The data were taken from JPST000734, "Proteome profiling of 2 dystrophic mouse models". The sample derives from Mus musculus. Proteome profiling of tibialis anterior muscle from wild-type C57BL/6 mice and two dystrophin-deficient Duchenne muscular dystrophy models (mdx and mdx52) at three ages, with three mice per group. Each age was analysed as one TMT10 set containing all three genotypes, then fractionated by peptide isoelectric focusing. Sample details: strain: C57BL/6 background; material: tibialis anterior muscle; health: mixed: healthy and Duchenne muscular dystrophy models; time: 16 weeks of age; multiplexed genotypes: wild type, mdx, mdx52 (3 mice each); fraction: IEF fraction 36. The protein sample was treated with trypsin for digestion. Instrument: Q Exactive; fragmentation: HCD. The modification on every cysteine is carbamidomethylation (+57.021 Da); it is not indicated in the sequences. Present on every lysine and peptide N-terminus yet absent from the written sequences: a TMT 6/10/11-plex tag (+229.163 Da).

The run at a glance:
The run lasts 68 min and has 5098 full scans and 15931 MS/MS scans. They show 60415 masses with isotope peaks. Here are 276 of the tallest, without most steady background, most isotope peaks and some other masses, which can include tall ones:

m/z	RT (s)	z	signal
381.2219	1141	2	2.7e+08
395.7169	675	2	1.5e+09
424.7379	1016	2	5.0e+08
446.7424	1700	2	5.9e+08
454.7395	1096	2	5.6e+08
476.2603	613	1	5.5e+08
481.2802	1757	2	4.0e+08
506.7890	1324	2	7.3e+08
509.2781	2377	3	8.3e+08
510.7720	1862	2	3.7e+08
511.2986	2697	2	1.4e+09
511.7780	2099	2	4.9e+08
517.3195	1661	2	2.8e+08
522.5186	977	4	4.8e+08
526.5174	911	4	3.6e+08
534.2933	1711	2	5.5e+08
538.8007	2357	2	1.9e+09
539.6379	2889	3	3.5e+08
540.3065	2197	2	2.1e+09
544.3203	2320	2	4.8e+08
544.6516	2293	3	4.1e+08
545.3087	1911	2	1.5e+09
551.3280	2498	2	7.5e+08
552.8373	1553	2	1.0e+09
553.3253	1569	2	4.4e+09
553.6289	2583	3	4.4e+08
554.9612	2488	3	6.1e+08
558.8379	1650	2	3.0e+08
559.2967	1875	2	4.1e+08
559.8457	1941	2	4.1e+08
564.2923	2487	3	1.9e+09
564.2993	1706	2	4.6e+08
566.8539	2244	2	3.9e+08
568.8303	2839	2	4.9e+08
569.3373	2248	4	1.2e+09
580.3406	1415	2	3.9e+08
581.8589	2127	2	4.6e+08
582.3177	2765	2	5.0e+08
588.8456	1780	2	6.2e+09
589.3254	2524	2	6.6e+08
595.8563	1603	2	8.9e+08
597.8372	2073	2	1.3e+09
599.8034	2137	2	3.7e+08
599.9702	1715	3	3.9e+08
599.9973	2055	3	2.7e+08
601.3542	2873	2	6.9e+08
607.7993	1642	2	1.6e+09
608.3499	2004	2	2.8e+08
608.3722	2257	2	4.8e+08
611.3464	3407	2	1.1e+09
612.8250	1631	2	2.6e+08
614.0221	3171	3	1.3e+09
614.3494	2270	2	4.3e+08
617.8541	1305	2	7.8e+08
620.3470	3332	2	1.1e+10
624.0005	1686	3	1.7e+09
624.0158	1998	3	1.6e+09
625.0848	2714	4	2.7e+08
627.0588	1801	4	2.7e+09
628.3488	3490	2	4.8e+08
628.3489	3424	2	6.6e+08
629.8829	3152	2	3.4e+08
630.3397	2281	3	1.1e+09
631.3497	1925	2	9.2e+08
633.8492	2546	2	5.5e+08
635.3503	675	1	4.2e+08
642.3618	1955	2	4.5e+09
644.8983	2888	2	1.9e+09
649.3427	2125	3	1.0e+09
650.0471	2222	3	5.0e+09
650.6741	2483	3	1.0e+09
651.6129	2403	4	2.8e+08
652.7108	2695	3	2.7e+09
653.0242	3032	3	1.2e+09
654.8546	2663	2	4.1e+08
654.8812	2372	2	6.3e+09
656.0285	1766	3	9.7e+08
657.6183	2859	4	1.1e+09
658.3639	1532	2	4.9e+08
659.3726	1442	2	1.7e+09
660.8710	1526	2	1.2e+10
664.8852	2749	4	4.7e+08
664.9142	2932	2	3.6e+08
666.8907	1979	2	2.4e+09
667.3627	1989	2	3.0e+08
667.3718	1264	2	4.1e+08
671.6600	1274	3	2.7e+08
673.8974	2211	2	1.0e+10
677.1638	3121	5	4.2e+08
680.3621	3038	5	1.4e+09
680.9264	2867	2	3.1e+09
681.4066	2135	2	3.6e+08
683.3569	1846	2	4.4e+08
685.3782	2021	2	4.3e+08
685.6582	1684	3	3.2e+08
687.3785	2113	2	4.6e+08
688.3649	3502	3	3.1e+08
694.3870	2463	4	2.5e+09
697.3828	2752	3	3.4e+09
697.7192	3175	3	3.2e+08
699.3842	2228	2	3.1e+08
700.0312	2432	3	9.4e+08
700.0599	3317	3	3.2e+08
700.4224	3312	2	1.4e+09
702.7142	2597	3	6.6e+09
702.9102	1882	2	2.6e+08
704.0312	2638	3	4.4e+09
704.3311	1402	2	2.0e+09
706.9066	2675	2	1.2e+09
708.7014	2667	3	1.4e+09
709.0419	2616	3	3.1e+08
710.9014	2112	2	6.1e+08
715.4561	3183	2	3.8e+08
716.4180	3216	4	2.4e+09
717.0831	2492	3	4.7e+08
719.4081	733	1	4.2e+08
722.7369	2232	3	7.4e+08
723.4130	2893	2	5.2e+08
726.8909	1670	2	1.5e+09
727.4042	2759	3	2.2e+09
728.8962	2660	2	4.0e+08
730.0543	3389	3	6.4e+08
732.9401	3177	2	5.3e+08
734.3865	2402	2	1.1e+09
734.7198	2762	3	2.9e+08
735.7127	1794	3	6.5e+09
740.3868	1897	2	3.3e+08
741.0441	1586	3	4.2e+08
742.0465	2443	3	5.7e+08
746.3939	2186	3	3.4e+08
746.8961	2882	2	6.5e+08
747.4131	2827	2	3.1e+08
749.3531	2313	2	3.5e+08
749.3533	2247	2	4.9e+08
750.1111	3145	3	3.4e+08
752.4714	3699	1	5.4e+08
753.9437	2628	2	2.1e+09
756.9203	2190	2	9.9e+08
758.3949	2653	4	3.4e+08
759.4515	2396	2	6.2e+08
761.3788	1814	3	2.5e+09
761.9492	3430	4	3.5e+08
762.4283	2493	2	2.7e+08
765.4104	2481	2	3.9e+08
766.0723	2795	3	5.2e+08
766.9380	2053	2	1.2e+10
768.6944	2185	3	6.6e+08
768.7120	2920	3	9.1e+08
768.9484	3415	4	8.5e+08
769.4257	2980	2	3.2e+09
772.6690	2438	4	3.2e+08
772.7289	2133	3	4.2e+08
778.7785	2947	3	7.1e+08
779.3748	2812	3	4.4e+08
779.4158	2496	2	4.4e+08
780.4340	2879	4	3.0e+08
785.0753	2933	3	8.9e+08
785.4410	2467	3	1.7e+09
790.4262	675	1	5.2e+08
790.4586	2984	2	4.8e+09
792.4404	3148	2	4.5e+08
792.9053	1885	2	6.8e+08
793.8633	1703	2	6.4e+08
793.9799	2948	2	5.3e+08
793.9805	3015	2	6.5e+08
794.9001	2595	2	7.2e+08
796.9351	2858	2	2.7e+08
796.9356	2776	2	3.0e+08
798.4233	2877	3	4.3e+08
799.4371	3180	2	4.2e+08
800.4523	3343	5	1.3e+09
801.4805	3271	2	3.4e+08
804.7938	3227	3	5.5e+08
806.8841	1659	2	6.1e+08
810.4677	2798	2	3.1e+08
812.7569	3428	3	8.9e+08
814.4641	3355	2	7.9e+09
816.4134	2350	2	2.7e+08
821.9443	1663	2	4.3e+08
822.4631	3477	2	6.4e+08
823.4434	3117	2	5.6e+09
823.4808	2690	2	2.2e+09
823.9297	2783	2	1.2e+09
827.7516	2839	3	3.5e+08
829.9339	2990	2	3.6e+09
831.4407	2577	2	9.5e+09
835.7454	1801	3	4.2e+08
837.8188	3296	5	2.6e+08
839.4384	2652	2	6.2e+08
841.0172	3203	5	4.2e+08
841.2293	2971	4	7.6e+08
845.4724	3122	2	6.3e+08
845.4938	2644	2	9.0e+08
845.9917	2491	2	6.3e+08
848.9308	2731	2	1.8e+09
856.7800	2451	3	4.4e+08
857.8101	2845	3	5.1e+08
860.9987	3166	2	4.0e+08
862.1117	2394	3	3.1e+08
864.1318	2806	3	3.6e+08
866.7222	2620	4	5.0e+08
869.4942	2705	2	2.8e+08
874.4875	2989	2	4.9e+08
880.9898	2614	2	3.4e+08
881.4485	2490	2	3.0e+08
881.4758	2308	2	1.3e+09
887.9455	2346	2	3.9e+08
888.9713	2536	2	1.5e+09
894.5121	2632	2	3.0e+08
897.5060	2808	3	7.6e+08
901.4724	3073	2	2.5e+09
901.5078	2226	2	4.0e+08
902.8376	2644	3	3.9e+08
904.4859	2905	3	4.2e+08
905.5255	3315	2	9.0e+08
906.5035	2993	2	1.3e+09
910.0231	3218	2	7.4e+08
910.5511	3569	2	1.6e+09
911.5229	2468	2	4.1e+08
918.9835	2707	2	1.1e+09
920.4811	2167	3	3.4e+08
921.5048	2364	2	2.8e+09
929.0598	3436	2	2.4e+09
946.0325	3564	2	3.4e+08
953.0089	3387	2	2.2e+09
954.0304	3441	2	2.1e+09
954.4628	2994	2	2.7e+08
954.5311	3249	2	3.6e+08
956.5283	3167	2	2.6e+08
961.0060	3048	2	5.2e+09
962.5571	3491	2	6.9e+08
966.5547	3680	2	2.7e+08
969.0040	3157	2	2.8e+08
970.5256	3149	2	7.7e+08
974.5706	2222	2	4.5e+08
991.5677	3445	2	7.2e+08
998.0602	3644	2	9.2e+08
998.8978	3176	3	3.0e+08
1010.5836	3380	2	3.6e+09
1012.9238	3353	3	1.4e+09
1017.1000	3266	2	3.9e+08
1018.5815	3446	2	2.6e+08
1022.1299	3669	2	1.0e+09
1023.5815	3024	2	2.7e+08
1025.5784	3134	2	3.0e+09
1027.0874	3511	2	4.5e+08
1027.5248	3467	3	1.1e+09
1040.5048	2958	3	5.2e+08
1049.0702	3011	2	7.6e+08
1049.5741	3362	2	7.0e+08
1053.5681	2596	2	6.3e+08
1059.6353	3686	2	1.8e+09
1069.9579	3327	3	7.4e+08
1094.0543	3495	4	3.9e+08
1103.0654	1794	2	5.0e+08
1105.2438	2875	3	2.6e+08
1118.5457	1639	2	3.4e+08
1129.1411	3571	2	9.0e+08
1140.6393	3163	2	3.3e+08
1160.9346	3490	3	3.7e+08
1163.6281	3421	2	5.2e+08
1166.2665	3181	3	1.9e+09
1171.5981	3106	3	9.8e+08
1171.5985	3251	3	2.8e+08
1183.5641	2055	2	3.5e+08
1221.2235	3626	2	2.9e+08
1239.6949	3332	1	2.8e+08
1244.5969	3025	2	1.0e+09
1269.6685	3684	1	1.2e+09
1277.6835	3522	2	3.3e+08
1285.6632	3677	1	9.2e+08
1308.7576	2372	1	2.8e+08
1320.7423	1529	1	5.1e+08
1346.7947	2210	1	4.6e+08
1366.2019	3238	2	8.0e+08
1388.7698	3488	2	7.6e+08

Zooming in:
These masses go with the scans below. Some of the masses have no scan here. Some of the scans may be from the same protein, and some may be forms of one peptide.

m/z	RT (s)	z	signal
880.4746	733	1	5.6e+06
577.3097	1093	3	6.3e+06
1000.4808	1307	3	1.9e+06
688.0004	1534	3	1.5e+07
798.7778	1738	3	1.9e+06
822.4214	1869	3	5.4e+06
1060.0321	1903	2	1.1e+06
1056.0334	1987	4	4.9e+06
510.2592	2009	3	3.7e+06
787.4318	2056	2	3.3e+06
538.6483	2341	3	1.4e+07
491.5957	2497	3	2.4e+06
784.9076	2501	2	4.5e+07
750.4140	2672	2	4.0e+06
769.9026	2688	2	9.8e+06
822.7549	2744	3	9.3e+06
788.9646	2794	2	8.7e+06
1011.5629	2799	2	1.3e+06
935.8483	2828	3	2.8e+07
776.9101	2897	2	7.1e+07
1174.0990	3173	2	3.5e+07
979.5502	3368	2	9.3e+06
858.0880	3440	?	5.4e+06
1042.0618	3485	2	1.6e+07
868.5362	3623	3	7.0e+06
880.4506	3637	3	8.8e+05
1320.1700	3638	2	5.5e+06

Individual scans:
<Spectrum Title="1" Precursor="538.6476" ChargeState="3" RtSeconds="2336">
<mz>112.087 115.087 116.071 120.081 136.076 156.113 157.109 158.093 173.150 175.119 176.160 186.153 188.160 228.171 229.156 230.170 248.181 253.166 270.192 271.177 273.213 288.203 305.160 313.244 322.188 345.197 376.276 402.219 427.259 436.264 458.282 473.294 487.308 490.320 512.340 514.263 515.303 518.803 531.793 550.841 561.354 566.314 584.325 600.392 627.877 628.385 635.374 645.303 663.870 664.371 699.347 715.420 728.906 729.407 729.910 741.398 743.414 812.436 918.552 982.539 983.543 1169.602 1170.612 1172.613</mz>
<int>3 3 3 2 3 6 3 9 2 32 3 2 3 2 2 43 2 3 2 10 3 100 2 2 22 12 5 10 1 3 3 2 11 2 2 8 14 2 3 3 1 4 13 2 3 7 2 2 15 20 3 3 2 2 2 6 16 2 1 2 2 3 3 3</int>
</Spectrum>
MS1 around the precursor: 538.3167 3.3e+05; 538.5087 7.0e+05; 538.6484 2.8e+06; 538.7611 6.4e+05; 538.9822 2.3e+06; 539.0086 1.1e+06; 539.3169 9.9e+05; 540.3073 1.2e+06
Call: DGIIDKED[Dehydrated]LR (moderate, 80%) / DGIIDKE[Dehydrated]DLR (very weak, 10%)
Same sequence; the site is what is uncertain.
From: Myosin regulatory light chain 11 (Myl11, P97457)
Peaks accounted for, taking the likeliest candidate: imm(R-17) at 112.087; y(1)-18 at 157.109; y(1)-17 at 158.093; y(1) at 175.119; intact tag at 230.170; y(2)-18 at 270.192; y(2)-17 at 271.177; y(2) at 288.203; b(1) at 345.197; b(2) at 402.219; y(5)-18^2 at 427.259; y(5)^2 at 436.264; internal-DK at 473.294; a(3) at 487.308; y(4) at 514.263; b(3) at 515.303; b(6)^2 at 550.841; internal-KED[Dehydrated]-18 at 566.314; internal-KED[Dehydrated] at 584.325; a(4) at 600.392; b(4) at 628.385; y(9)^2 at 635.374; b(8)^2 at 663.870; b(8)^2 M+1 at 664.371; internal-DKED[Dehydrated] at 699.347; a(5) at 715.420; b(5) at 743.414

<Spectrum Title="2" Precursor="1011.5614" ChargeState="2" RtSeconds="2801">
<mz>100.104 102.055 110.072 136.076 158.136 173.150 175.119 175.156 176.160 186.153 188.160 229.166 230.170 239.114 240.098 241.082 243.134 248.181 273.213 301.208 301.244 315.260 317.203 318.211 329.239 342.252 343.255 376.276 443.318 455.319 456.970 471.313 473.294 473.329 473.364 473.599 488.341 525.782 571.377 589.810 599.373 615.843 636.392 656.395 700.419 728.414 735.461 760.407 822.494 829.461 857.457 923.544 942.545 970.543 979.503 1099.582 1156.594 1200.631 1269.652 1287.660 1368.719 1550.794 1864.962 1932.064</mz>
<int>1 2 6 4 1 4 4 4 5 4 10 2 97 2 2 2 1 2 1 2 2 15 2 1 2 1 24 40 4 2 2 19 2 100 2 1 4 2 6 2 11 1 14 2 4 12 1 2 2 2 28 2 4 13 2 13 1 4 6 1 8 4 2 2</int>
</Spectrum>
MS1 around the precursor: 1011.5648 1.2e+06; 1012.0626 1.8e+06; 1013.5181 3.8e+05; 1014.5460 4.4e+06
Call: LQQEELETSVYPK (very strong, 99%)
From: Death-inducer obliterator 1 (Dido1, Q8C9B9)
Peaks accounted for: imm(E) at 102.055; imm(Y) at 136.076; intact tag at 230.170; internal-EL at 243.134; a(1) at 315.260; b(1) at 343.255; y(1) at 376.276; a(2) at 443.318; y(2)-18 at 455.319; b(2) at 471.313; y(2) at 473.329; a(3) at 571.377; b(3) at 599.373; y(3) at 636.392; a(4) at 700.419; b(4) at 728.414; y(4) at 735.461; y(5) at 822.494; a(5) at 829.461; b(5) at 857.457; y(6) at 923.544; a(6) at 942.545; b(6) at 970.543; b(7) at 1099.582; b(8) at 1200.631; b(9)-18 at 1269.652; b(9) at 1287.660; b(10)-18 at 1368.719

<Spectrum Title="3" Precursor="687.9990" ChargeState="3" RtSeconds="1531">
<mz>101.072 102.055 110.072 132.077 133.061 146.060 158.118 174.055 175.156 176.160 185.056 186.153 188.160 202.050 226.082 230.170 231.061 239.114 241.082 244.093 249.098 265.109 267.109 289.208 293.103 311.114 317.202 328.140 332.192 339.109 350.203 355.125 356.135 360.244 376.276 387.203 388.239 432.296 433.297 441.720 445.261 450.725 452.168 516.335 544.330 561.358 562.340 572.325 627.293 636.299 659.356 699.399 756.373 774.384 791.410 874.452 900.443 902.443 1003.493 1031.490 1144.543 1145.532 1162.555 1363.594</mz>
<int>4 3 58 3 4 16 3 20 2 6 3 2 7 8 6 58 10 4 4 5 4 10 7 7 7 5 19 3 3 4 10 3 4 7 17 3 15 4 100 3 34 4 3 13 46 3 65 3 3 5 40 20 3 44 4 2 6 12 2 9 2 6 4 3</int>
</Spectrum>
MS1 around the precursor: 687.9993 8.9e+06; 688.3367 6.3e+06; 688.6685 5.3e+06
Call: SAGVDDQENW[Dioxidation]HEGK (strong, 90%)
From: Cytosol aminopeptidase (Lap3, Q9CPY7)
Peaks accounted for: imm(Q) at 101.072; imm(E) at 102.055; imm(H) at 110.072; intact tag at 230.170; internal-DD at 231.061; internal-HE-28 at 239.114; internal-DQ at 244.093; internal-HE-18 at 249.098; internal-HE at 267.109; a(1) at 289.208; b(1) at 317.202; internal-W[Dioxidation]H-28 at 328.140; y(4)^2 at 350.203; internal-W[Dioxidation]H at 356.135; a(2) at 360.244; y(1) at 376.276; b(2) at 388.239; y(2) at 433.297; b(3) at 445.261; y(5)-17^2 at 450.725; a(4) at 516.335; b(4) at 544.330; y(3) at 562.340; y(8)-17^2 at 636.299; b(5) at 659.356; y(4) at 699.399; b(6)-18 at 756.373; b(6) at 774.384; a(7) at 874.452; y(5)-17 at 900.443; b(7) at 902.443; a(8) at 1003.493; b(8) at 1031.490; b(9) at 1145.532; b(10) at 1363.594

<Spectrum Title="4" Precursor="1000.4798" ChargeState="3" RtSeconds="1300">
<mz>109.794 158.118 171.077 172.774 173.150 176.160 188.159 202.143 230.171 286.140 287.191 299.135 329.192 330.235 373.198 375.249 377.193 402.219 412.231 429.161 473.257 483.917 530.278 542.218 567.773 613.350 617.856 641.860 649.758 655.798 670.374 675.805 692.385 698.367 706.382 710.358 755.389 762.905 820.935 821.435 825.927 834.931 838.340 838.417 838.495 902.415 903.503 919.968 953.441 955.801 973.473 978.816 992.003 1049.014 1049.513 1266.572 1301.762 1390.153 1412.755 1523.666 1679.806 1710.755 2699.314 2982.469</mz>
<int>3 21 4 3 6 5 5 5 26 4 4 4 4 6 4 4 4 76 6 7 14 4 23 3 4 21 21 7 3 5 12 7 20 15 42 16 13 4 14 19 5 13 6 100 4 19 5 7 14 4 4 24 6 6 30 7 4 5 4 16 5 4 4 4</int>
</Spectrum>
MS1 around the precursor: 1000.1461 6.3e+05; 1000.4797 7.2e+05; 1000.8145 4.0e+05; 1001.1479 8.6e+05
Call: not identified

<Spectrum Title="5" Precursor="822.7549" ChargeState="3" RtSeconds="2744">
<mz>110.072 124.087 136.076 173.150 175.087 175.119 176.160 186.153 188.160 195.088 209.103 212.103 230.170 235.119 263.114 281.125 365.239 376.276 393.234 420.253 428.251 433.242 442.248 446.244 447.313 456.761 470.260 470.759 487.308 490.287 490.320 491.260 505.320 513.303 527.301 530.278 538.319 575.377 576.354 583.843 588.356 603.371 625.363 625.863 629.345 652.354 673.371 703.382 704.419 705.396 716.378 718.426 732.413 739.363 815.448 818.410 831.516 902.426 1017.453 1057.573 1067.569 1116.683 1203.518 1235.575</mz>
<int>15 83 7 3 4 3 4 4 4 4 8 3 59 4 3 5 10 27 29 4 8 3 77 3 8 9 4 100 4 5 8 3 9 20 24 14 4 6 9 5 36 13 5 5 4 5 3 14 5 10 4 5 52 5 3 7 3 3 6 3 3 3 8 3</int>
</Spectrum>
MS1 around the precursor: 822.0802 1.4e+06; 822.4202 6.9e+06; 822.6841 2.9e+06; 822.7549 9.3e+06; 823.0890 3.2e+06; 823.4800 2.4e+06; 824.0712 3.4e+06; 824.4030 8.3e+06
Call: unknown

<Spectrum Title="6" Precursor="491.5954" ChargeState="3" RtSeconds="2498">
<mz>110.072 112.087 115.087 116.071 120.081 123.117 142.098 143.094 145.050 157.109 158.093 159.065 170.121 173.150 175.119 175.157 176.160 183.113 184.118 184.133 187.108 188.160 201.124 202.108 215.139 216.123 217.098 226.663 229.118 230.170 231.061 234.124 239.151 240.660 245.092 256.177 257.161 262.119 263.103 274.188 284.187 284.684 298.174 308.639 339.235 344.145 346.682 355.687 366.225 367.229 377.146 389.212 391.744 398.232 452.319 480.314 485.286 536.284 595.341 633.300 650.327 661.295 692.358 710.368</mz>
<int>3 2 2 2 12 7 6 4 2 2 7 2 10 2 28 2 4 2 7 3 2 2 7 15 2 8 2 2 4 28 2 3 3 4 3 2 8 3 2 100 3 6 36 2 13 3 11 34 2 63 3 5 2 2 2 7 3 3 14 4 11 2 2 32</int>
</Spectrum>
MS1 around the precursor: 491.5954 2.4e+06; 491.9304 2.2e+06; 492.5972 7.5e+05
Call: HLDDINFDVR (very strong, 99%)
From: Small subunit processome component 20 homolog (Utp20, Q5XG71)
Peaks accounted for: imm(H) at 110.072; imm(R-17) at 112.087; imm(F) at 120.081; y(1)-18 at 157.109; y(1)-17 at 158.093; y(1) at 175.119; b(1)^2 at 184.118; internal-LD-28 at 201.124; internal-LD at 229.118; intact tag at 230.170; internal-DD at 231.061; internal-NF-28 at 234.124; b(2)^2 at 240.660; y(2)-18 at 256.177; y(2)-17 at 257.161; internal-NF at 262.119; internal-FD at 263.103; y(2) at 274.188; b(3)^2 at 298.174; a(1) at 339.235; internal-LDD at 344.145; b(4)-18^2 at 346.682; b(4)^2 at 355.687; b(1) at 367.229; internal-NFD at 377.146; y(3) at 389.212; a(2) at 452.319; b(2) at 480.314; y(4) at 536.284; b(3) at 595.341; y(5)-17 at 633.300; y(5) at 650.327; b(4)-18 at 692.358; b(4) at 710.368

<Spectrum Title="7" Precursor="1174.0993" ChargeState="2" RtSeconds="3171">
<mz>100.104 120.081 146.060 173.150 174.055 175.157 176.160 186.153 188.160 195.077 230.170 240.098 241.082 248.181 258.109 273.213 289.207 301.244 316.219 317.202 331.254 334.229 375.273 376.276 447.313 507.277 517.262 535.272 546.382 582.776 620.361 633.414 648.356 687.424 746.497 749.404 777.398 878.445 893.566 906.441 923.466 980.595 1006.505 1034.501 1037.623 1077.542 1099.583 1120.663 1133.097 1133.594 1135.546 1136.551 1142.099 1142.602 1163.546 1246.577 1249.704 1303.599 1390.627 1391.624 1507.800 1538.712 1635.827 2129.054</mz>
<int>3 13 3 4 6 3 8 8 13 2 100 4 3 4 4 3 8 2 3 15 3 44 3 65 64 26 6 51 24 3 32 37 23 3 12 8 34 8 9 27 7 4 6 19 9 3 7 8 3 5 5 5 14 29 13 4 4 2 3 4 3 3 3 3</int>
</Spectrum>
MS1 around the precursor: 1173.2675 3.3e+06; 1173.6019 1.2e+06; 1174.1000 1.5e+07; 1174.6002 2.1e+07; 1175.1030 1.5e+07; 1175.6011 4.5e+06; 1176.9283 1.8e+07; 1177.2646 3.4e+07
Call: SW[Dioxidation]IEEQEM[Oxidation]GSFLSVAK (strong, 90%)
From: Cytosol aminopeptidase (Lap3, Q9CPY7)
Peaks accounted for: imm(F) at 120.081; intact tag at 230.170; internal-EQ-18 at 240.098; internal-EQ at 258.109; a(1) at 289.207; b(1) at 317.202; y(1) at 376.276; y(2) at 447.313; a(2) at 507.277; b(2)-18 at 517.262; b(2) at 535.272; y(3) at 546.382; a(3) at 620.361; y(4) at 633.414; b(3) at 648.356; y(5) at 746.497; a(4) at 749.404; b(4) at 777.398; a(5) at 878.445; y(6) at 893.566; b(5) at 906.441; y(7) at 980.595; a(6) at 1006.505; b(6) at 1034.501; y(8) at 1037.623; y(9)-64 at 1120.663; a(7) at 1135.546; a(7) M+1 at 1136.551; prec-64^2 at 1142.099; prec-64^2 M+1 at 1142.602; b(7) at 1163.546; b(8)-64 at 1246.577; y(10)-64 at 1249.704; b(9)-64 at 1303.599; b(10)-64 at 1390.627; b(10)-64 M+1 at 1391.624

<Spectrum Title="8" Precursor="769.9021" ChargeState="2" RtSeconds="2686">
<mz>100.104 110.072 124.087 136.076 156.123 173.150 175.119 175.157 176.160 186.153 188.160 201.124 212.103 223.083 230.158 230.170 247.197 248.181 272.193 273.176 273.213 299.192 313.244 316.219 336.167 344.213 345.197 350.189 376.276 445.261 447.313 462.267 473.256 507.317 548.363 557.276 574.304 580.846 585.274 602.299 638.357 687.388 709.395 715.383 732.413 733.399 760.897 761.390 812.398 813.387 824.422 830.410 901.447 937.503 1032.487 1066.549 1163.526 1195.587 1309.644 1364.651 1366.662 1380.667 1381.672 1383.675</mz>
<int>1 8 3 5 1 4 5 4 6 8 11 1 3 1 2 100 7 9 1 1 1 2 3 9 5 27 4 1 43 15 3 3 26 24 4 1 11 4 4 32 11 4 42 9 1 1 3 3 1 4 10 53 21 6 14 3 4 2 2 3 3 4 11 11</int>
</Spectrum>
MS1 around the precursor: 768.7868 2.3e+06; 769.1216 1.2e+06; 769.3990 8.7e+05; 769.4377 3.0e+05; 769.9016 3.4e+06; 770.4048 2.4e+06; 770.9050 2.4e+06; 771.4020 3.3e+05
Call: NEELDAMMK (very strong, 99%)
From: Myosin regulatory light chain 11 (Myl11, P97457)
Peaks accounted for: intact tag at 230.170; a(1) at 316.219; b(1) at 344.213; y(1) at 376.276; a(2) at 445.261; b(2) at 473.256; y(2) at 507.317; a(3) at 574.304; b(3)-17 at 585.274; b(3) at 602.299; y(3) at 638.357; a(4) at 687.388; y(4) at 709.395; b(4) at 715.383; prec-18^2 at 760.897; prec-17^2 at 761.390; b(5)-18 at 812.398; b(5)-17 at 813.387; y(5) at 824.422; b(5) at 830.410; b(6) at 901.447; y(6) at 937.503; b(7) at 1032.487; y(7) at 1066.549; b(8) at 1163.526; y(8) at 1195.587

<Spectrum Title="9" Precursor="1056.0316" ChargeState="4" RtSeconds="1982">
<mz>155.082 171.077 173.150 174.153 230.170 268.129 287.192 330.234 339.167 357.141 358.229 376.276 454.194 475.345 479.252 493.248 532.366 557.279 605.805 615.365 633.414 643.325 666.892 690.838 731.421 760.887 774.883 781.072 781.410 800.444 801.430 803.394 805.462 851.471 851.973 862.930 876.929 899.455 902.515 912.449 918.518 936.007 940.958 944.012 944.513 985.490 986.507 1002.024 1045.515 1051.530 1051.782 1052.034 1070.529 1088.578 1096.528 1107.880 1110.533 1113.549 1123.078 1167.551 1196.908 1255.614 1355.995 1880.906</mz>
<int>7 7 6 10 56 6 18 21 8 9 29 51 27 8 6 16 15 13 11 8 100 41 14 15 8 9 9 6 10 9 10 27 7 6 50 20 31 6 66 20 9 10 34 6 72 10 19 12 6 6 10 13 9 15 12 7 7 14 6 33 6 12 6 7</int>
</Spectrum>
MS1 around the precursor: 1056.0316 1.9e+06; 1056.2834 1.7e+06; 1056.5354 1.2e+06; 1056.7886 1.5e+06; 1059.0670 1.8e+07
Call: GAP[Oxidation]GDRGEAGPP[Oxidation]GPAGFAGPP[Oxidation]GADGQP[Oxidation]GAKGEP[Oxidation]GDTGVK (moderate, 65%)
From: Collagen alpha-1(I) chain (Col1a1, P11087), if the peptide is right
Peaks accounted for: internal-GP at 155.082; internal-P[Oxidation]G at 171.077; intact tag at 230.170; internal-GPP[Oxidation] at 268.129; b(1) at 287.192; a(2) at 330.234; internal-AGPP[Oxidation] at 339.167; internal-AP[Oxidation]GD at 357.141; b(2) at 358.229; y(1) at 376.276; internal-PP[Oxidation]GAD at 454.194; y(2) at 475.345; b(8)^2 at 493.248; y(3) at 532.366; b(10)^2 at 557.279; b(11)^2 at 605.805; internal-AKGE at 615.365; y(4) at 633.414; b(5) at 643.325; b(13)^2 at 690.838; y(10)^2 at 731.421; b(15)^2 at 774.883; y(20)^3 at 781.072; b(6)-18 at 781.410; b(16)^2 at 803.394; y(6) at 805.462; y(13)^2 at 851.973; b(17)^2 at 876.929; b(18)^2 at 912.449; y(7) at 918.518; y(15)-17^2 at 936.007; b(19)^2 at 940.958; y(15)^2 at 944.513; b(8) at 985.490; y(16)^2 at 1002.024; prec-18^4 at 1051.530; prec-17^4 at 1051.782; prec-17^4 M+1 at 1052.034; b(10)-17 at 1096.528; b(10) at 1113.549; b(24)^2 at 1167.551; b(35)^3 at 1196.908; b(19) at 1880.906

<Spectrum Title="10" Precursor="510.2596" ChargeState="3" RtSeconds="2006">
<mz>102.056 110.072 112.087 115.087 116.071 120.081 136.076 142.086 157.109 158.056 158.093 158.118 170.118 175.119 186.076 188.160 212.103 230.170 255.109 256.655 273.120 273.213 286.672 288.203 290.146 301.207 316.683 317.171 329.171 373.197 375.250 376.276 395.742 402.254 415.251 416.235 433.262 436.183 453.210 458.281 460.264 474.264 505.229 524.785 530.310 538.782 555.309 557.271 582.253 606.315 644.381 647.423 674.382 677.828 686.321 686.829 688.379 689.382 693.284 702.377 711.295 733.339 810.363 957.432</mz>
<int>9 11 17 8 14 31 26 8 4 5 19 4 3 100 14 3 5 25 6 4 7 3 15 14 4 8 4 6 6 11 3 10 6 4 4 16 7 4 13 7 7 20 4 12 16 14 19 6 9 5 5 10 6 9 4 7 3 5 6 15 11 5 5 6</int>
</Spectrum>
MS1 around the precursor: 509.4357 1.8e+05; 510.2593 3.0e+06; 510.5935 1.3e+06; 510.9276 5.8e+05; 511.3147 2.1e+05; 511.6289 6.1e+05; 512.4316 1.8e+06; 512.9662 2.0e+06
Call: ADRFVEEYDR (very strong, 99%)
From: Angiotensin-converting enzyme (Ace, P09470)
Peaks accounted for: imm(E) at 102.056; imm(R-17) at 112.087; imm(F) at 120.081; imm(Y) at 136.076; y(1)-18 at 157.109; y(1)-17 at 158.093; y(1) at 175.119; intact tag at 230.170; y(2)-17 at 273.120; a(1) at 273.213; b(3)^2 at 286.672; y(2) at 290.146; b(1) at 301.207; b(2) at 416.235; y(3)-17 at 436.183; y(3) at 453.210; b(6)^2 at 474.264; internal-FVEE at 505.229; b(7)^2 at 538.782; b(3)-17 at 555.309; y(8)^2 at 557.271; y(4) at 582.253; b(9)^2 at 677.828; y(5)-18 at 693.284; b(4)-17 at 702.377; y(5) at 711.295; y(6) at 810.363; y(7) at 957.432

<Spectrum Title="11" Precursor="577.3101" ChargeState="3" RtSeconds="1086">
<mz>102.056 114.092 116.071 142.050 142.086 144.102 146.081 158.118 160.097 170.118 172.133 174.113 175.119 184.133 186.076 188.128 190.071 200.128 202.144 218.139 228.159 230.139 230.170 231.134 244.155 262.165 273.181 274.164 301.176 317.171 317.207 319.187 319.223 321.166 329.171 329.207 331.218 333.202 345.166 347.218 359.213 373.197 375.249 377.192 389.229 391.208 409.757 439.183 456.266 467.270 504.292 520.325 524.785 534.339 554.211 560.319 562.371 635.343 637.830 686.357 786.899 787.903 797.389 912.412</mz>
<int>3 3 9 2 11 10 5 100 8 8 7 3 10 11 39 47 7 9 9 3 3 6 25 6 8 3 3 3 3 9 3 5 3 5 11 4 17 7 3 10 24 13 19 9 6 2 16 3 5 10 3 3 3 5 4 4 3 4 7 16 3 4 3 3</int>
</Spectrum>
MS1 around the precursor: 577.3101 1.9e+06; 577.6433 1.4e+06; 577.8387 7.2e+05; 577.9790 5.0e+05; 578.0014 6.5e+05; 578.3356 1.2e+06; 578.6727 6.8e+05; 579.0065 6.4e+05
Call: EPPEDDKASQR (very strong, 99%)
From: Calsequestrin-1 (Casq1, O09165)
Peaks accounted for: imm(E) at 102.056; y(1) at 175.119; intact tag at 230.170; a(1) at 331.218; b(1) at 359.213; y(5)^2 at 409.757; b(2) at 456.266; y(6)^2 at 467.270; y(7)^2 at 524.785; b(7)^2 at 635.343; y(9)^2 at 637.830; y(10)^2 at 686.357; b(5) at 797.389; b(6) at 912.412

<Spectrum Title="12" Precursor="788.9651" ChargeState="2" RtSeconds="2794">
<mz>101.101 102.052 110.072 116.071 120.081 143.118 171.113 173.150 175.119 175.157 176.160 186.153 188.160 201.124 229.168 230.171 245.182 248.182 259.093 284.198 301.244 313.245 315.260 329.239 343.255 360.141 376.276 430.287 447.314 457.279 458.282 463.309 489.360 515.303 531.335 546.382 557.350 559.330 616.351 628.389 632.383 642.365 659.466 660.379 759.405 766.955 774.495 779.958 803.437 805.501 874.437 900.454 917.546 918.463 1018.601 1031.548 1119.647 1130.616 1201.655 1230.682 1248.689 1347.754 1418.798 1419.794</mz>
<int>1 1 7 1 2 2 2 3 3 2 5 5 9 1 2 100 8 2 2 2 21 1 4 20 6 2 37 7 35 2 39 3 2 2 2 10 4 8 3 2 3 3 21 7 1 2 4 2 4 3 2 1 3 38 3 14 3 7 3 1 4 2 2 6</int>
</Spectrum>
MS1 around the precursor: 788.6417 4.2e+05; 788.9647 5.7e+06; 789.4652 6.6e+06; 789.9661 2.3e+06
Call: VETTE[Methyl]DLVAK (strong, 90%)
From: Electron transfer flavoprotein subunit beta (Etfb, Q9DCW4)
Peaks accounted for: internal-VA-28 at 143.118; internal-VA at 171.113; intact tag at 230.171; internal-E[Methyl]D at 259.093; internal-LVA at 284.198; a(1) at 301.244; b(1) at 329.239; internal-TE[Methyl]D at 360.141; y(1) at 376.276; a(2) at 430.287; y(2) at 447.314; b(2) at 458.282; a(3) at 531.335; y(3) at 546.382; b(3) at 559.330; a(4) at 632.383; b(4)-18 at 642.365; y(4) at 659.466; b(4) at 660.379; y(5) at 774.495; prec-18^2 at 779.958; b(5) at 803.437; b(6)-18 at 900.454; y(6) at 917.546; b(6) at 918.463; y(7) at 1018.601; b(7) at 1031.548; y(8) at 1119.647; b(8) at 1130.616; b(9) at 1201.655; y(9)-18 at 1230.682; y(9) at 1248.689

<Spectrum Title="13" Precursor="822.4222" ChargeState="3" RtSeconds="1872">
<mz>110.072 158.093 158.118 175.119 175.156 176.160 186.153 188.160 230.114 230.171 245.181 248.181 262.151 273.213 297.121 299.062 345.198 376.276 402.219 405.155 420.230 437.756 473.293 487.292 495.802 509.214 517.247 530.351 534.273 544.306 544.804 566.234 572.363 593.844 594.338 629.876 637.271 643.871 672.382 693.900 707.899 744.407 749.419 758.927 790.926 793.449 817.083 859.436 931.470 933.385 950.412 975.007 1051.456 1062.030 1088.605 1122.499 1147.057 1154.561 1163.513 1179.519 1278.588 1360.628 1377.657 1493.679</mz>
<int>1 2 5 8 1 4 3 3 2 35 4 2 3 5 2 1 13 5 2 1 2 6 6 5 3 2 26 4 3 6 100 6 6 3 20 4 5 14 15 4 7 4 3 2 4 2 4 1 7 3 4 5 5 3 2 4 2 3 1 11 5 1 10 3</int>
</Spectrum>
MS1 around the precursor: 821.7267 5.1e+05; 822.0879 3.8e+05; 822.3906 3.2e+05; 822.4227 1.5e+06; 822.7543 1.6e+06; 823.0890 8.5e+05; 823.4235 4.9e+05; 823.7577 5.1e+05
Call: DGN[Deamidated]KVDVVGATQGQAGSCSR (very strong, 99%)
From: Eukaryotic translation initiation factor 4B (Eif4b, Q8BGD9)
Peaks accounted for: y(1)-17 at 158.093; y(1) at 175.119; internal-TQ at 230.114; intact tag at 230.171; y(2) at 262.151; b(1) at 345.198; b(2) at 402.219; y(3)-17 at 405.155; b(4)^2 at 437.756; internal-N[Deamidated]K at 473.293; b(5)^2 at 487.292; y(4) at 509.214; b(3) at 517.247; b(6)^2 at 544.804; y(5) at 566.234; internal-N[Deamidated]KV at 572.363; b(7)^2 at 594.338; y(6) at 637.271; b(8)^2 at 643.871; b(9)^2 at 672.382; b(10)^2 at 707.899; b(11)-18^2 at 749.419; y(9)-17 at 933.385; y(9) at 950.412; y(17)^2 at 975.007; y(10) at 1051.456; b(6) at 1088.605; y(11) at 1122.499; y(12) at 1179.519; y(13) at 1278.588; y(14)-17 at 1360.628; y(14) at 1377.657

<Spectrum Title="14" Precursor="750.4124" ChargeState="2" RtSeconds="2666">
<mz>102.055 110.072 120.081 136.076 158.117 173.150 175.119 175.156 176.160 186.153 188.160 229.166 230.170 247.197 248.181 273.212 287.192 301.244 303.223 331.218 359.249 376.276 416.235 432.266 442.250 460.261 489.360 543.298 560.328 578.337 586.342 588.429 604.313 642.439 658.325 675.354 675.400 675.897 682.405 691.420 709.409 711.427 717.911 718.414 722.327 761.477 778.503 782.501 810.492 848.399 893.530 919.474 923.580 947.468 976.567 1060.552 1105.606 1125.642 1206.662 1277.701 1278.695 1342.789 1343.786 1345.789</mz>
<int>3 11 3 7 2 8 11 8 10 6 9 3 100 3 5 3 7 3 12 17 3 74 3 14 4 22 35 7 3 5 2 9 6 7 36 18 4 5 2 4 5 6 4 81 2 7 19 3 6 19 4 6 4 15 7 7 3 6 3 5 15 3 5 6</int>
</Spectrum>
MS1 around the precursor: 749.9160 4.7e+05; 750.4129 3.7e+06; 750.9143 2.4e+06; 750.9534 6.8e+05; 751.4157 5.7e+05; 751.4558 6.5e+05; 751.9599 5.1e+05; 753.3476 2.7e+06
Call: TEM[Oxidation]DW[Trp->Kynurenin]VLK (strong, 90%)
From: Heterogeneous nuclear ribonucleoprotein F (Hnrnpf, Q9Z2X1)
Peaks accounted for: imm(E) at 102.055; intact tag at 230.170; a(1) at 303.223; b(1) at 331.218; y(1)-17 at 359.249; y(1) at 376.276; a(2) at 432.266; b(2)-18 at 442.250; b(2) at 460.261; y(2) at 489.360; b(3)-64 at 543.298; y(3) at 588.429; b(4)-64 at 658.325; prec-64^2 at 718.414; b(4) at 722.327; y(4)-17 at 761.477; y(4) at 778.503; b(5)-64 at 848.399; y(5) at 893.530; b(6)-64 at 947.468; y(6)-64 at 976.567; b(7)-64 at 1060.552; y(7)-64 at 1105.606

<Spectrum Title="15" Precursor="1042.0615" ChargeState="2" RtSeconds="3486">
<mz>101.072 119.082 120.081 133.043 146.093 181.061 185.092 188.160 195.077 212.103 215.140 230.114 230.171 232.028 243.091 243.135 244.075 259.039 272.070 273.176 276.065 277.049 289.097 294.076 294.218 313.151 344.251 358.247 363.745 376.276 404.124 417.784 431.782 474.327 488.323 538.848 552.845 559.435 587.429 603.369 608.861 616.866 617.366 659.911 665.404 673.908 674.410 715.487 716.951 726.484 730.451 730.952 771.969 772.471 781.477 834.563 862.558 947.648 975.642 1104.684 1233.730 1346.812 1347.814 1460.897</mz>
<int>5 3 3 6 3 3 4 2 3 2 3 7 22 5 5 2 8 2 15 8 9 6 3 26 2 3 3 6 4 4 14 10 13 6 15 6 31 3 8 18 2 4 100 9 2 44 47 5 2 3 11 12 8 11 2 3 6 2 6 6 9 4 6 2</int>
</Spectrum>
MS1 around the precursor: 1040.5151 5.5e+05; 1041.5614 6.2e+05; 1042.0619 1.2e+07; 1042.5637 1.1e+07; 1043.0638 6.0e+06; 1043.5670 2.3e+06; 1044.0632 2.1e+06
Call: KQFLEELLTTQCD (very strong, 99%)
From: Myosin regulatory light chain 11 (Myl11, P97457)
Peaks accounted for: imm(Q) at 101.072; imm(F) at 120.081; imm(C(cam)) at 133.043; internal-TQ-18 at 212.103; internal-LT at 215.140; internal-TQ at 230.114; intact tag at 230.171; internal-LE at 243.135; y(2)-18 at 276.065; internal-QC at 289.097; y(2) at 294.076; y(3)-18 at 404.124; a(1) at 559.435; b(1) at 587.429; b(6)^2 at 617.366; b(7)^2 at 673.908; b(7)^2 M+1 at 674.410; b(2) at 715.487; b(8)^2 at 730.451; b(8)^2 M+1 at 730.952; b(9)-18^2 at 771.969; b(9)-18^2 M+1 at 772.471; a(3) at 834.563; b(3) at 862.558; a(4) at 947.648; b(4) at 975.642; b(5) at 1104.684; b(6) at 1233.730; b(7) at 1346.812; b(7) M+1 at 1347.814

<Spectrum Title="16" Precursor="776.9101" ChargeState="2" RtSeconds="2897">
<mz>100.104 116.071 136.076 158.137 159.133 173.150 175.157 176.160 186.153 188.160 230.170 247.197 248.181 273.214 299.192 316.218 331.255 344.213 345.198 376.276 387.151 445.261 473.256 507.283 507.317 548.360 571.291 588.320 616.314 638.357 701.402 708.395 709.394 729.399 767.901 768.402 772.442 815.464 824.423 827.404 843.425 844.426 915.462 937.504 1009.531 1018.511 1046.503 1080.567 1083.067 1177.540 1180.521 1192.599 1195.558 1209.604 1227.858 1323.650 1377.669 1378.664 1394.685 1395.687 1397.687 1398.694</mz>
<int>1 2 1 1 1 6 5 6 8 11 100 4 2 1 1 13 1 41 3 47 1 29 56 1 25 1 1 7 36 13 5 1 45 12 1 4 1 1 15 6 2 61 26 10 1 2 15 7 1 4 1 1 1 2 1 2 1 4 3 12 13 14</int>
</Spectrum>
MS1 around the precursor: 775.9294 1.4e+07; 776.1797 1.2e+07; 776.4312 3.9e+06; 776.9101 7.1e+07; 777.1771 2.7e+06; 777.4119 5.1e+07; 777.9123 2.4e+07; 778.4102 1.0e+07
Relative to scan 8, this peptide measures about 14.02 Da heavier. Recurring here: that scan's b(1), b(2), y(1), y(2), y(3), y(4), y(5) and y(6). Shifted by that mass: scan 8's b(3) to 616.314, b(4) to 729.399, b(5) to 844.426, b(6) to 915.462, b(7) to 1046.503.
Call: NEE[Methyl]LDAMMK (strong, 90%)
From: Myosin regulatory light chain 11 (Myl11, P97457)
Peaks accounted for: intact tag at 230.170; a(1) at 316.218; b(1) at 344.213; y(1) at 376.276; a(2) at 445.261; b(2) at 473.256; y(2) at 507.317; a(3) at 588.320; b(3) at 616.314; y(3) at 638.357; a(4) at 701.402; y(4) at 709.394; b(4) at 729.399; prec-18^2 at 767.901; prec-17^2 at 768.402; y(5) at 824.423; b(5)-17 at 827.404; b(5) at 844.426; b(6) at 915.462; y(6) at 937.504; a(7) at 1018.511; b(7) at 1046.503; y(7) at 1080.567; b(8) at 1177.540; y(8) at 1209.604

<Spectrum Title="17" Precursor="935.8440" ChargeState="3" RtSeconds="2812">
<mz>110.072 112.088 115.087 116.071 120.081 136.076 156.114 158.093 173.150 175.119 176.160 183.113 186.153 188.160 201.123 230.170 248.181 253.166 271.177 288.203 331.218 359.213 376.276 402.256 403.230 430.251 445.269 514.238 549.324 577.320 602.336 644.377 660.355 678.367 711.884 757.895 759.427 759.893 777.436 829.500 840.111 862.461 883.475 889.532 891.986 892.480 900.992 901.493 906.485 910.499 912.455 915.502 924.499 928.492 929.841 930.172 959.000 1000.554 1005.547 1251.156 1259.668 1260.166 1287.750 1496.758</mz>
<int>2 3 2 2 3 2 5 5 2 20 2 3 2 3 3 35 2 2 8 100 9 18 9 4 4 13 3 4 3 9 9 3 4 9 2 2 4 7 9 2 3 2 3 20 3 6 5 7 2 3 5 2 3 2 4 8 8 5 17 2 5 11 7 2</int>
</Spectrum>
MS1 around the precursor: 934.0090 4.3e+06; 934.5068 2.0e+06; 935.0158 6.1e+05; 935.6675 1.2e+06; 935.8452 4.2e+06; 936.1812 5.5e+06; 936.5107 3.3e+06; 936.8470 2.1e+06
Call: EAFTVIDQNRDGIIDKEDLR (very strong, 99%)
From: Myosin regulatory light chain 11 (Myl11, P97457)
Peaks accounted for: imm(R-17) at 112.088; imm(F) at 120.081; y(1)-17 at 158.093; y(1) at 175.119; internal-TV-18 at 183.113; internal-TV at 201.123; intact tag at 230.170; y(2)-17 at 271.177; y(2) at 288.203; a(1) at 331.218; b(1) at 359.213; a(2) at 402.256; y(3) at 403.230; b(2) at 430.251; y(5)^2 at 445.269; internal-DQNR at 514.238; a(3) at 549.324; b(3) at 577.320; internal-DKE at 602.336; y(9)^2 at 644.377; b(4)-18 at 660.355; b(4) at 678.367; b(5)-18 at 759.427; b(11)^2 at 759.893; b(5) at 777.436; y(5) at 889.532; y(13)-18^2 at 891.986; b(14)-18^2 at 892.480; y(13)^2 at 900.992; b(14)^2 at 901.493; prec-18^3 at 929.841; prec-17^3 at 930.172; b(15)^2 at 959.000; b(7) at 1005.547; b(18)-17^2 at 1251.156; b(18)^2 at 1259.668; b(18)^2 M+1 at 1260.166; y(9) at 1287.750

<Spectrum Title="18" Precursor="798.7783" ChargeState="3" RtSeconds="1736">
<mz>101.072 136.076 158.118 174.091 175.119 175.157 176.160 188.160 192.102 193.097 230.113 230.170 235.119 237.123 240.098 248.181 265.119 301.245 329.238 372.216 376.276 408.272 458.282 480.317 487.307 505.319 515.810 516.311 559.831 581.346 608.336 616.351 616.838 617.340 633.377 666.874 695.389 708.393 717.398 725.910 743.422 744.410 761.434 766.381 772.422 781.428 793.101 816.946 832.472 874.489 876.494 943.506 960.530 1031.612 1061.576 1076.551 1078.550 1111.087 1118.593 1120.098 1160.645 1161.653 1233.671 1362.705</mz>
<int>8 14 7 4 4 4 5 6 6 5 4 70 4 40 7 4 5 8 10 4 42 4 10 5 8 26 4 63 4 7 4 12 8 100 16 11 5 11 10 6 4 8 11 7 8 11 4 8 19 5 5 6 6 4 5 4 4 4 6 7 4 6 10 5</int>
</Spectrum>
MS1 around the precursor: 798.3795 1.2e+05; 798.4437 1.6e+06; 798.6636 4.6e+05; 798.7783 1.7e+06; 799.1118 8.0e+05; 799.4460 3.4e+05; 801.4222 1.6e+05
Call: VEKTDSDVTQAQQEK isolated at M+1 (very strong, 99%)
From: Protein angel homolog 2 (Angel2, Q8K1C0)
Peaks accounted for: imm(Q) at 101.072; internal-TQ at 230.113; intact tag at 230.170; a(1) at 301.245; b(1) at 329.238; y(4)-18^2 at 372.216; y(1) at 376.276; b(3)^2 at 408.272; b(2) at 458.282; y(2)-18 at 487.307; y(2) at 505.319; b(5)^2 at 516.311; b(6)^2 at 559.831; b(7)-18^2 at 608.336; y(3)-17 at 616.351; b(7)^2 at 617.340; y(3) at 633.377; b(8)^2 at 666.874; b(9)-18^2 at 708.393; b(9)^2 at 717.398; y(4)-18 at 743.422; y(4)-17 at 744.410; y(4) at 761.434; b(10)-18^2 at 772.422; b(10)^2 at 781.428; b(11)^2 at 816.946; y(5) at 832.472; y(6)-17 at 943.506; y(6) at 960.530; b(5) at 1031.612; y(7) at 1061.576; y(8) at 1160.645; y(8) M+1 at 1161.653; b(7) at 1233.671; y(10) at 1362.705

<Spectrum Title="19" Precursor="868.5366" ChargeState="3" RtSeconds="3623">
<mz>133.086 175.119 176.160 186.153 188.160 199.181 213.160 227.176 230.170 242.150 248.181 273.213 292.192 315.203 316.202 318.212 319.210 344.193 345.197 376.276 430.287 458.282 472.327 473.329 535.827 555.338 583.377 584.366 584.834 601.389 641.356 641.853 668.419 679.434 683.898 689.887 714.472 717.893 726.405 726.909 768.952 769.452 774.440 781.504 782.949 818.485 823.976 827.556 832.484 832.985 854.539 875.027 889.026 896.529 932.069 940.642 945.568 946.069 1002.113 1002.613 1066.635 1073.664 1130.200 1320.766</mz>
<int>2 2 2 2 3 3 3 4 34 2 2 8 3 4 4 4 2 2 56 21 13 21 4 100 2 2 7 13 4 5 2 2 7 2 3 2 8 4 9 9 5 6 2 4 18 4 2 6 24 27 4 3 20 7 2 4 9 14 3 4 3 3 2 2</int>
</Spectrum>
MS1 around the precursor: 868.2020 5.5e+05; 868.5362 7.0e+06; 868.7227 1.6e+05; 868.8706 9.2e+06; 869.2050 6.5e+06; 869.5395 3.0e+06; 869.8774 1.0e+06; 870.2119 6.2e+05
Call: DIPLLDRDNIGLVLLLQPK (very strong, 99%)
From: Protein angel homolog 2 (Angel2, Q8K1C0)
Peaks accounted for: internal-LL-28 at 199.181; internal-LV at 213.160; internal-LL at 227.176; intact tag at 230.170; internal-LQ at 242.150; b(1) at 345.197; y(1) at 376.276; a(2) at 430.287; b(2) at 458.282; y(2) at 473.329; b(3) at 555.338; y(3)-18 at 583.377; y(3)-17 at 584.366; y(3) at 601.389; b(9)^2 at 641.356; b(9)^2 M+1 at 641.853; b(4) at 668.419; y(4) at 714.472; b(11)-17^2 at 717.893; b(11)^2 at 726.405; b(11)^2 M+1 at 726.909; b(12)-17^2 at 774.440; b(5) at 781.504; b(12)^2 at 782.949; b(13)-17^2 at 823.976; y(5) at 827.556; b(13)^2 at 832.484; b(13)^2 M+1 at 832.985; y(13)^2 at 854.539; b(14)^2 at 889.026; b(6) at 896.529; y(6) at 940.642; b(15)^2 at 945.568; b(15)^2 M+1 at 946.069; b(16)^2 at 1002.113; b(16)^2 M+1 at 1002.613; y(17)^2 at 1073.664; y(18)^2 at 1130.200

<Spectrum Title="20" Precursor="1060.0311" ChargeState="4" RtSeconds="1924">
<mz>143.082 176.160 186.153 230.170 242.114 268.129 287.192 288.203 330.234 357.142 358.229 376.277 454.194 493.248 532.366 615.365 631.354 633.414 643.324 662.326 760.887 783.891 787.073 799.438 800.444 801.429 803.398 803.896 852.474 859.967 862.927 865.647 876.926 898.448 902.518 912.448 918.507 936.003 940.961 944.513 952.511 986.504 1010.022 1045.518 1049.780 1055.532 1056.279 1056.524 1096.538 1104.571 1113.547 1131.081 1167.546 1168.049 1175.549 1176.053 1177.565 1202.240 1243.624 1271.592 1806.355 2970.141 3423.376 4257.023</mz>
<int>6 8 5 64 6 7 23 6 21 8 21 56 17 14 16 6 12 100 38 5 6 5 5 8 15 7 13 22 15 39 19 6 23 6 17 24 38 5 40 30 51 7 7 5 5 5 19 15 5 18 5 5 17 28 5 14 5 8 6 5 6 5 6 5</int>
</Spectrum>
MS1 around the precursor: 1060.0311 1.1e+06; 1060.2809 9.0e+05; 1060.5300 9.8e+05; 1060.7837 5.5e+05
Call: GAP[Oxidation]GDRGEAGPP[Oxidation]GPAGFAGP[Oxidation]P[Oxidation]GADGQP[Oxidation]GAKGEP[Oxidation]GDTGVK (very weak, 35%)
From: Collagen alpha-1(I) chain (Col1a1, P11087), if the peptide is right
Peaks accounted for: intact tag at 230.170; internal-QP[Oxidation] at 242.114; internal-GPP[Oxidation] at 268.129; b(1) at 287.192; a(2) at 330.234; internal-AP[Oxidation]GD at 357.142; b(2) at 358.229; y(1) at 376.277; b(8)^2 at 493.248; y(3) at 532.366; internal-AKGE at 615.365; y(4) at 633.414; b(5) at 643.324; b(12)^2 at 662.326; b(16)^2 at 803.398; b(16)^2 M+1 at 803.896; b(17)^2 at 876.926; b(18)^2 at 912.448; y(7) at 918.507; y(15)-17^2 at 936.003; b(19)^2 at 940.961; y(15)^2 at 944.513; prec-18^4 at 1055.532; b(9) at 1056.524; y(9) at 1104.571; b(10) at 1113.547; b(24)^2 at 1175.549; b(35)^3 at 1202.240

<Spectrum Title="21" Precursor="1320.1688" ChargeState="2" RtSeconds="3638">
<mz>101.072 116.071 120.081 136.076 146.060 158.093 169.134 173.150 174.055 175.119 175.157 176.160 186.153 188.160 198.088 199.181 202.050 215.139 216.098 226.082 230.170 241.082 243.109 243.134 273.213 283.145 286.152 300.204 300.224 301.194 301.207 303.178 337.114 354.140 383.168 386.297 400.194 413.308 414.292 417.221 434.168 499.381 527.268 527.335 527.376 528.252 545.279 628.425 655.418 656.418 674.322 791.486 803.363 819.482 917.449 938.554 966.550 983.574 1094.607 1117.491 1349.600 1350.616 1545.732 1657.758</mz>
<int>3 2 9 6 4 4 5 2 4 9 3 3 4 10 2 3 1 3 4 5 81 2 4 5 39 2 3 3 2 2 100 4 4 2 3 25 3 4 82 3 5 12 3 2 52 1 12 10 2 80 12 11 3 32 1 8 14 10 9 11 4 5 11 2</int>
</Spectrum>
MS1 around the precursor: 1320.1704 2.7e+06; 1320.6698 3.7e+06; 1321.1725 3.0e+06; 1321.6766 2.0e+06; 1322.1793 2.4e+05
Call: ALLEYFQPVSQW[Dioxidation]LEEQNQR (strong, 85%)
From: Angiotensin-converting enzyme (Ace, P09470)
Peaks accounted for: imm(Q) at 101.072; imm(F) at 120.081; imm(Y) at 136.076; y(1)-17 at 158.093; y(1) at 175.119; internal-SQ-18 at 198.088; internal-LE-28 at 215.139; internal-SQ at 216.098; intact tag at 230.170; internal-QN at 243.109; internal-LE at 243.134; a(1) at 273.213; y(2)-17 at 286.152; b(1) at 301.207; y(2) at 303.178; a(2) at 386.297; y(3)-17 at 400.194; b(2) at 414.292; y(3) at 417.221; internal-SQW[Dioxidation] at 434.168; a(3) at 499.381; y(4)-18 at 527.268; b(3) at 527.376; y(4)-17 at 528.252; y(4) at 545.279; a(4) at 628.425; b(4) at 656.418; y(5) at 674.322; a(5) at 791.486; y(6) at 803.363; b(5) at 819.482; a(6) at 938.554; b(6) at 966.550; b(7) at 1094.607; y(8)-17 at 1117.491; y(10) at 1349.600; y(12) at 1545.732

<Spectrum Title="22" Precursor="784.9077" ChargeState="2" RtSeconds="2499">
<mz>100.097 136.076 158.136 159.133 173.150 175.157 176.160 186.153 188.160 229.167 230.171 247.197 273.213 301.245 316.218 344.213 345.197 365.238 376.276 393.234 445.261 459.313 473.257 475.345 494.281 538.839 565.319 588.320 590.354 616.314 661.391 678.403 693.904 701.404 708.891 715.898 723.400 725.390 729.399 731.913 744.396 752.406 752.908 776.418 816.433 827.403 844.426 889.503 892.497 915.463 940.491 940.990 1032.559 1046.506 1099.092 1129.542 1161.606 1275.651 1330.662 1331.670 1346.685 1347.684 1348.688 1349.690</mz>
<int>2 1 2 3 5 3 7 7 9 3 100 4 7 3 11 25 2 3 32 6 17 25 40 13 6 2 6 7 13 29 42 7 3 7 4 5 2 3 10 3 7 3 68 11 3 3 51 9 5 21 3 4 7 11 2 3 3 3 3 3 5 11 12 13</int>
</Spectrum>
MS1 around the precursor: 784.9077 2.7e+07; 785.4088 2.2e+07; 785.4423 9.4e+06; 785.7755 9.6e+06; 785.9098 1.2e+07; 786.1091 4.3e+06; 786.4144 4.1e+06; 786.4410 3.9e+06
Against scan 16, the neutral mass is about 16.00 Da heavier. The peaks in common include scan 16's b(1), b(2), b(3), b(4), b(5), b(6), b(7) and y(1). Moved by the same mass: scan 16's y(4) to 725.390.
Call: NEE[Methyl]LDAMM[Oxidation]K (strong, 85%)
From: Myosin regulatory light chain 11 (Myl11, P97457)
Peaks accounted for: intact tag at 230.171; a(1) at 316.218; b(1) at 344.213; y(1) at 376.276; a(2) at 445.261; y(2)-64 at 459.313; b(2) at 473.257; a(3) at 588.320; y(3)-64 at 590.354; b(3) at 616.314; y(4)-64 at 661.391; a(4) at 701.404; y(4) at 725.390; b(4) at 729.399; prec-64^2 at 752.908; y(5)-64 at 776.418; a(5) at 816.433; b(5)-17 at 827.403; b(5) at 844.426; y(6)-64 at 889.503; b(6) at 915.463; y(7)-64 at 1032.559; b(7) at 1046.506; b(8)-64 at 1129.542; y(8)-64 at 1161.606

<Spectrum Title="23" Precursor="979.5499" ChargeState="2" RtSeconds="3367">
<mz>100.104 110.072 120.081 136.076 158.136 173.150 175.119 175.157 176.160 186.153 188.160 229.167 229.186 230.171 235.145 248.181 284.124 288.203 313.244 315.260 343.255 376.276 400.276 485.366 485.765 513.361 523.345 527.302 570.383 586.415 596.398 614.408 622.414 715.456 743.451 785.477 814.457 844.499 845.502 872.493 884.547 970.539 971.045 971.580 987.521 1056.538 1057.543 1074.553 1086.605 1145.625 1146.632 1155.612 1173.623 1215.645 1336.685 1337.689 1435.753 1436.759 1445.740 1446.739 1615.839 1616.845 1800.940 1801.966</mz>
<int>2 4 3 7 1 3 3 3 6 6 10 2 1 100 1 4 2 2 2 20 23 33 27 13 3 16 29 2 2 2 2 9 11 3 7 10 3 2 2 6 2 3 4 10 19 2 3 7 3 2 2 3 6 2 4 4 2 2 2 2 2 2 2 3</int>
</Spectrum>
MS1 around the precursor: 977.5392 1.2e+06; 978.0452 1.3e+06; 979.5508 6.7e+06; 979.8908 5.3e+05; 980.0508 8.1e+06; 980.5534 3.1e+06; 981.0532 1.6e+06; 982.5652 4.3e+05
Call: LGLTEEDSVYVFK (very strong, 99%)
From: Calsequestrin-1 (Casq1, O09165)
Peaks accounted for: imm(F) at 120.081; imm(Y) at 136.076; intact tag at 230.171; a(1) at 315.260; b(1) at 343.255; y(1) at 376.276; b(2) at 400.276; a(3) at 485.366; b(3) at 513.361; y(2) at 523.345; a(4) at 586.415; b(4)-18 at 596.398; b(4) at 614.408; y(3) at 622.414; a(5) at 715.456; b(5) at 743.451; y(4) at 785.477; a(6) at 844.499; a(6) M+1 at 845.502; b(6) at 872.493; y(5) at 884.547; prec-18^2 at 970.539; prec-17^2 at 971.045; y(6) at 971.580; b(7) at 987.521; b(8)-18 at 1056.538; b(8)-18 M+1 at 1057.543; b(8) at 1074.553; y(7) at 1086.605; a(9) at 1145.625; a(9) M+1 at 1146.632; b(9)-18 at 1155.612; b(9) at 1173.623; y(8) at 1215.645; b(10) at 1336.685; b(10) M+1 at 1337.689; b(11) at 1435.753; b(11) M+1 at 1436.759; y(10) at 1445.740; y(10) M+1 at 1446.739; y(12) at 1615.839; y(12) M+1 at 1616.845

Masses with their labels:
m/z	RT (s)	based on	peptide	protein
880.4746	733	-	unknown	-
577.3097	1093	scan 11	EPPEDDKASQR	Casq1
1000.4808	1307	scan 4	unknown	-
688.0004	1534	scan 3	SAGVDDQENW[Dioxidation]HEGK	Lap3
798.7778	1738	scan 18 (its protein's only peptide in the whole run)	VEKTDSDVTQAQQEK isolated at M+1	Angel2 (rests on one peptide)
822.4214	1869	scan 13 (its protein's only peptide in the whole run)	DGN[Deamidated]KVDVVGATQGQAGSCSR	Eif4b (rests on one peptide)
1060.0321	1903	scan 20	GAP[Oxidation]GDRGEAGPP[Oxidation]GPAGFAGP[Oxidation]P[Oxidation]GADGQP[Oxidation]GAKGEP[Oxidation]GDTGVK (only a guess)	Col1a1, if the peptide is right
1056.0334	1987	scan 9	GAP[Oxidation]GDRGEAGPP[Oxidation]GPAGFAGPP[Oxidation]GADGQP[Oxidation]GAKGEP[Oxidation]GDTGVK (uncertain)	Col1a1, if the peptide is right
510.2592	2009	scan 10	ADRFVEEYDR	Ace
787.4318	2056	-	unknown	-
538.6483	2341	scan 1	DGIIDKED[Dehydrated]LR (site uncertain)	Myl11
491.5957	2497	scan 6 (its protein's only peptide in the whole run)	HLDDINFDVR	Utp20 (rests on one peptide)
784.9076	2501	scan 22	NEE[Methyl]LDAMM[Oxidation]K	Myl11
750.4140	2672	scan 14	TEM[Oxidation]DW[Trp->Kynurenin]VLK	Hnrnpf
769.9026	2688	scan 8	NEELDAMMK	Myl11
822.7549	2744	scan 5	unknown	-
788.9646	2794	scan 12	VETTE[Methyl]DLVAK	Etfb
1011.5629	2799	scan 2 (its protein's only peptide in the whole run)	LQQEELETSVYPK	Dido1 (rests on one peptide)
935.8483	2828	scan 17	EAFTVIDQNRDGIIDKEDLR	Myl11
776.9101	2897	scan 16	NEE[Methyl]LDAMMK	Myl11
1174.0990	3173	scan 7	SW[Dioxidation]IEEQEM[Oxidation]GSFLSVAK	Lap3
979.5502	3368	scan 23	LGLTEEDSVYVFK	Casq1
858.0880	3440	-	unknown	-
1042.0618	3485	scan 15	KQFLEELLTTQCD	Myl11
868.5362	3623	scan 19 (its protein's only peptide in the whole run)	DIPLLDRDNIGLVLLLQPK	Angel2 (rests on one peptide)
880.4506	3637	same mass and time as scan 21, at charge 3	ALLEYFQPVSQW[Dioxidation]LEEQNQR	Ace
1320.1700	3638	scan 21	ALLEYFQPVSQW[Dioxidation]LEEQNQR	Ace

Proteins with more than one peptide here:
- Scans 1, 8, 15, 16, 17 and 22: 4 peptides of Myosin regulatory light chain 11 (Myl11, P97457). These scans cover residues 32-51, 64-72 and 117-129 of its 169 residues.
- Scans 3 and 7: 2 peptides of Cytosol aminopeptidase (Lap3, Q9CPY7). These scans cover residues 105-118 and 238-253 of its 519 residues.
- Scans 10 and 21: 2 peptides of Angiotensin-converting enzyme (Ace, P09470). These scans cover residues 603-621 and 654-663 of its 1312 residues.
- Scans 11 and 23: 2 peptides of Calsequestrin-1 (Casq1, O09165). These scans cover residues 73-83 and 121-133 of its 405 residues.
- Scans 18 and 19: 2 peptides of Protein angel homolog 2 (Angel2, Q8K1C0). These scans cover residues 277-295 and 417-431 of its 544 residues.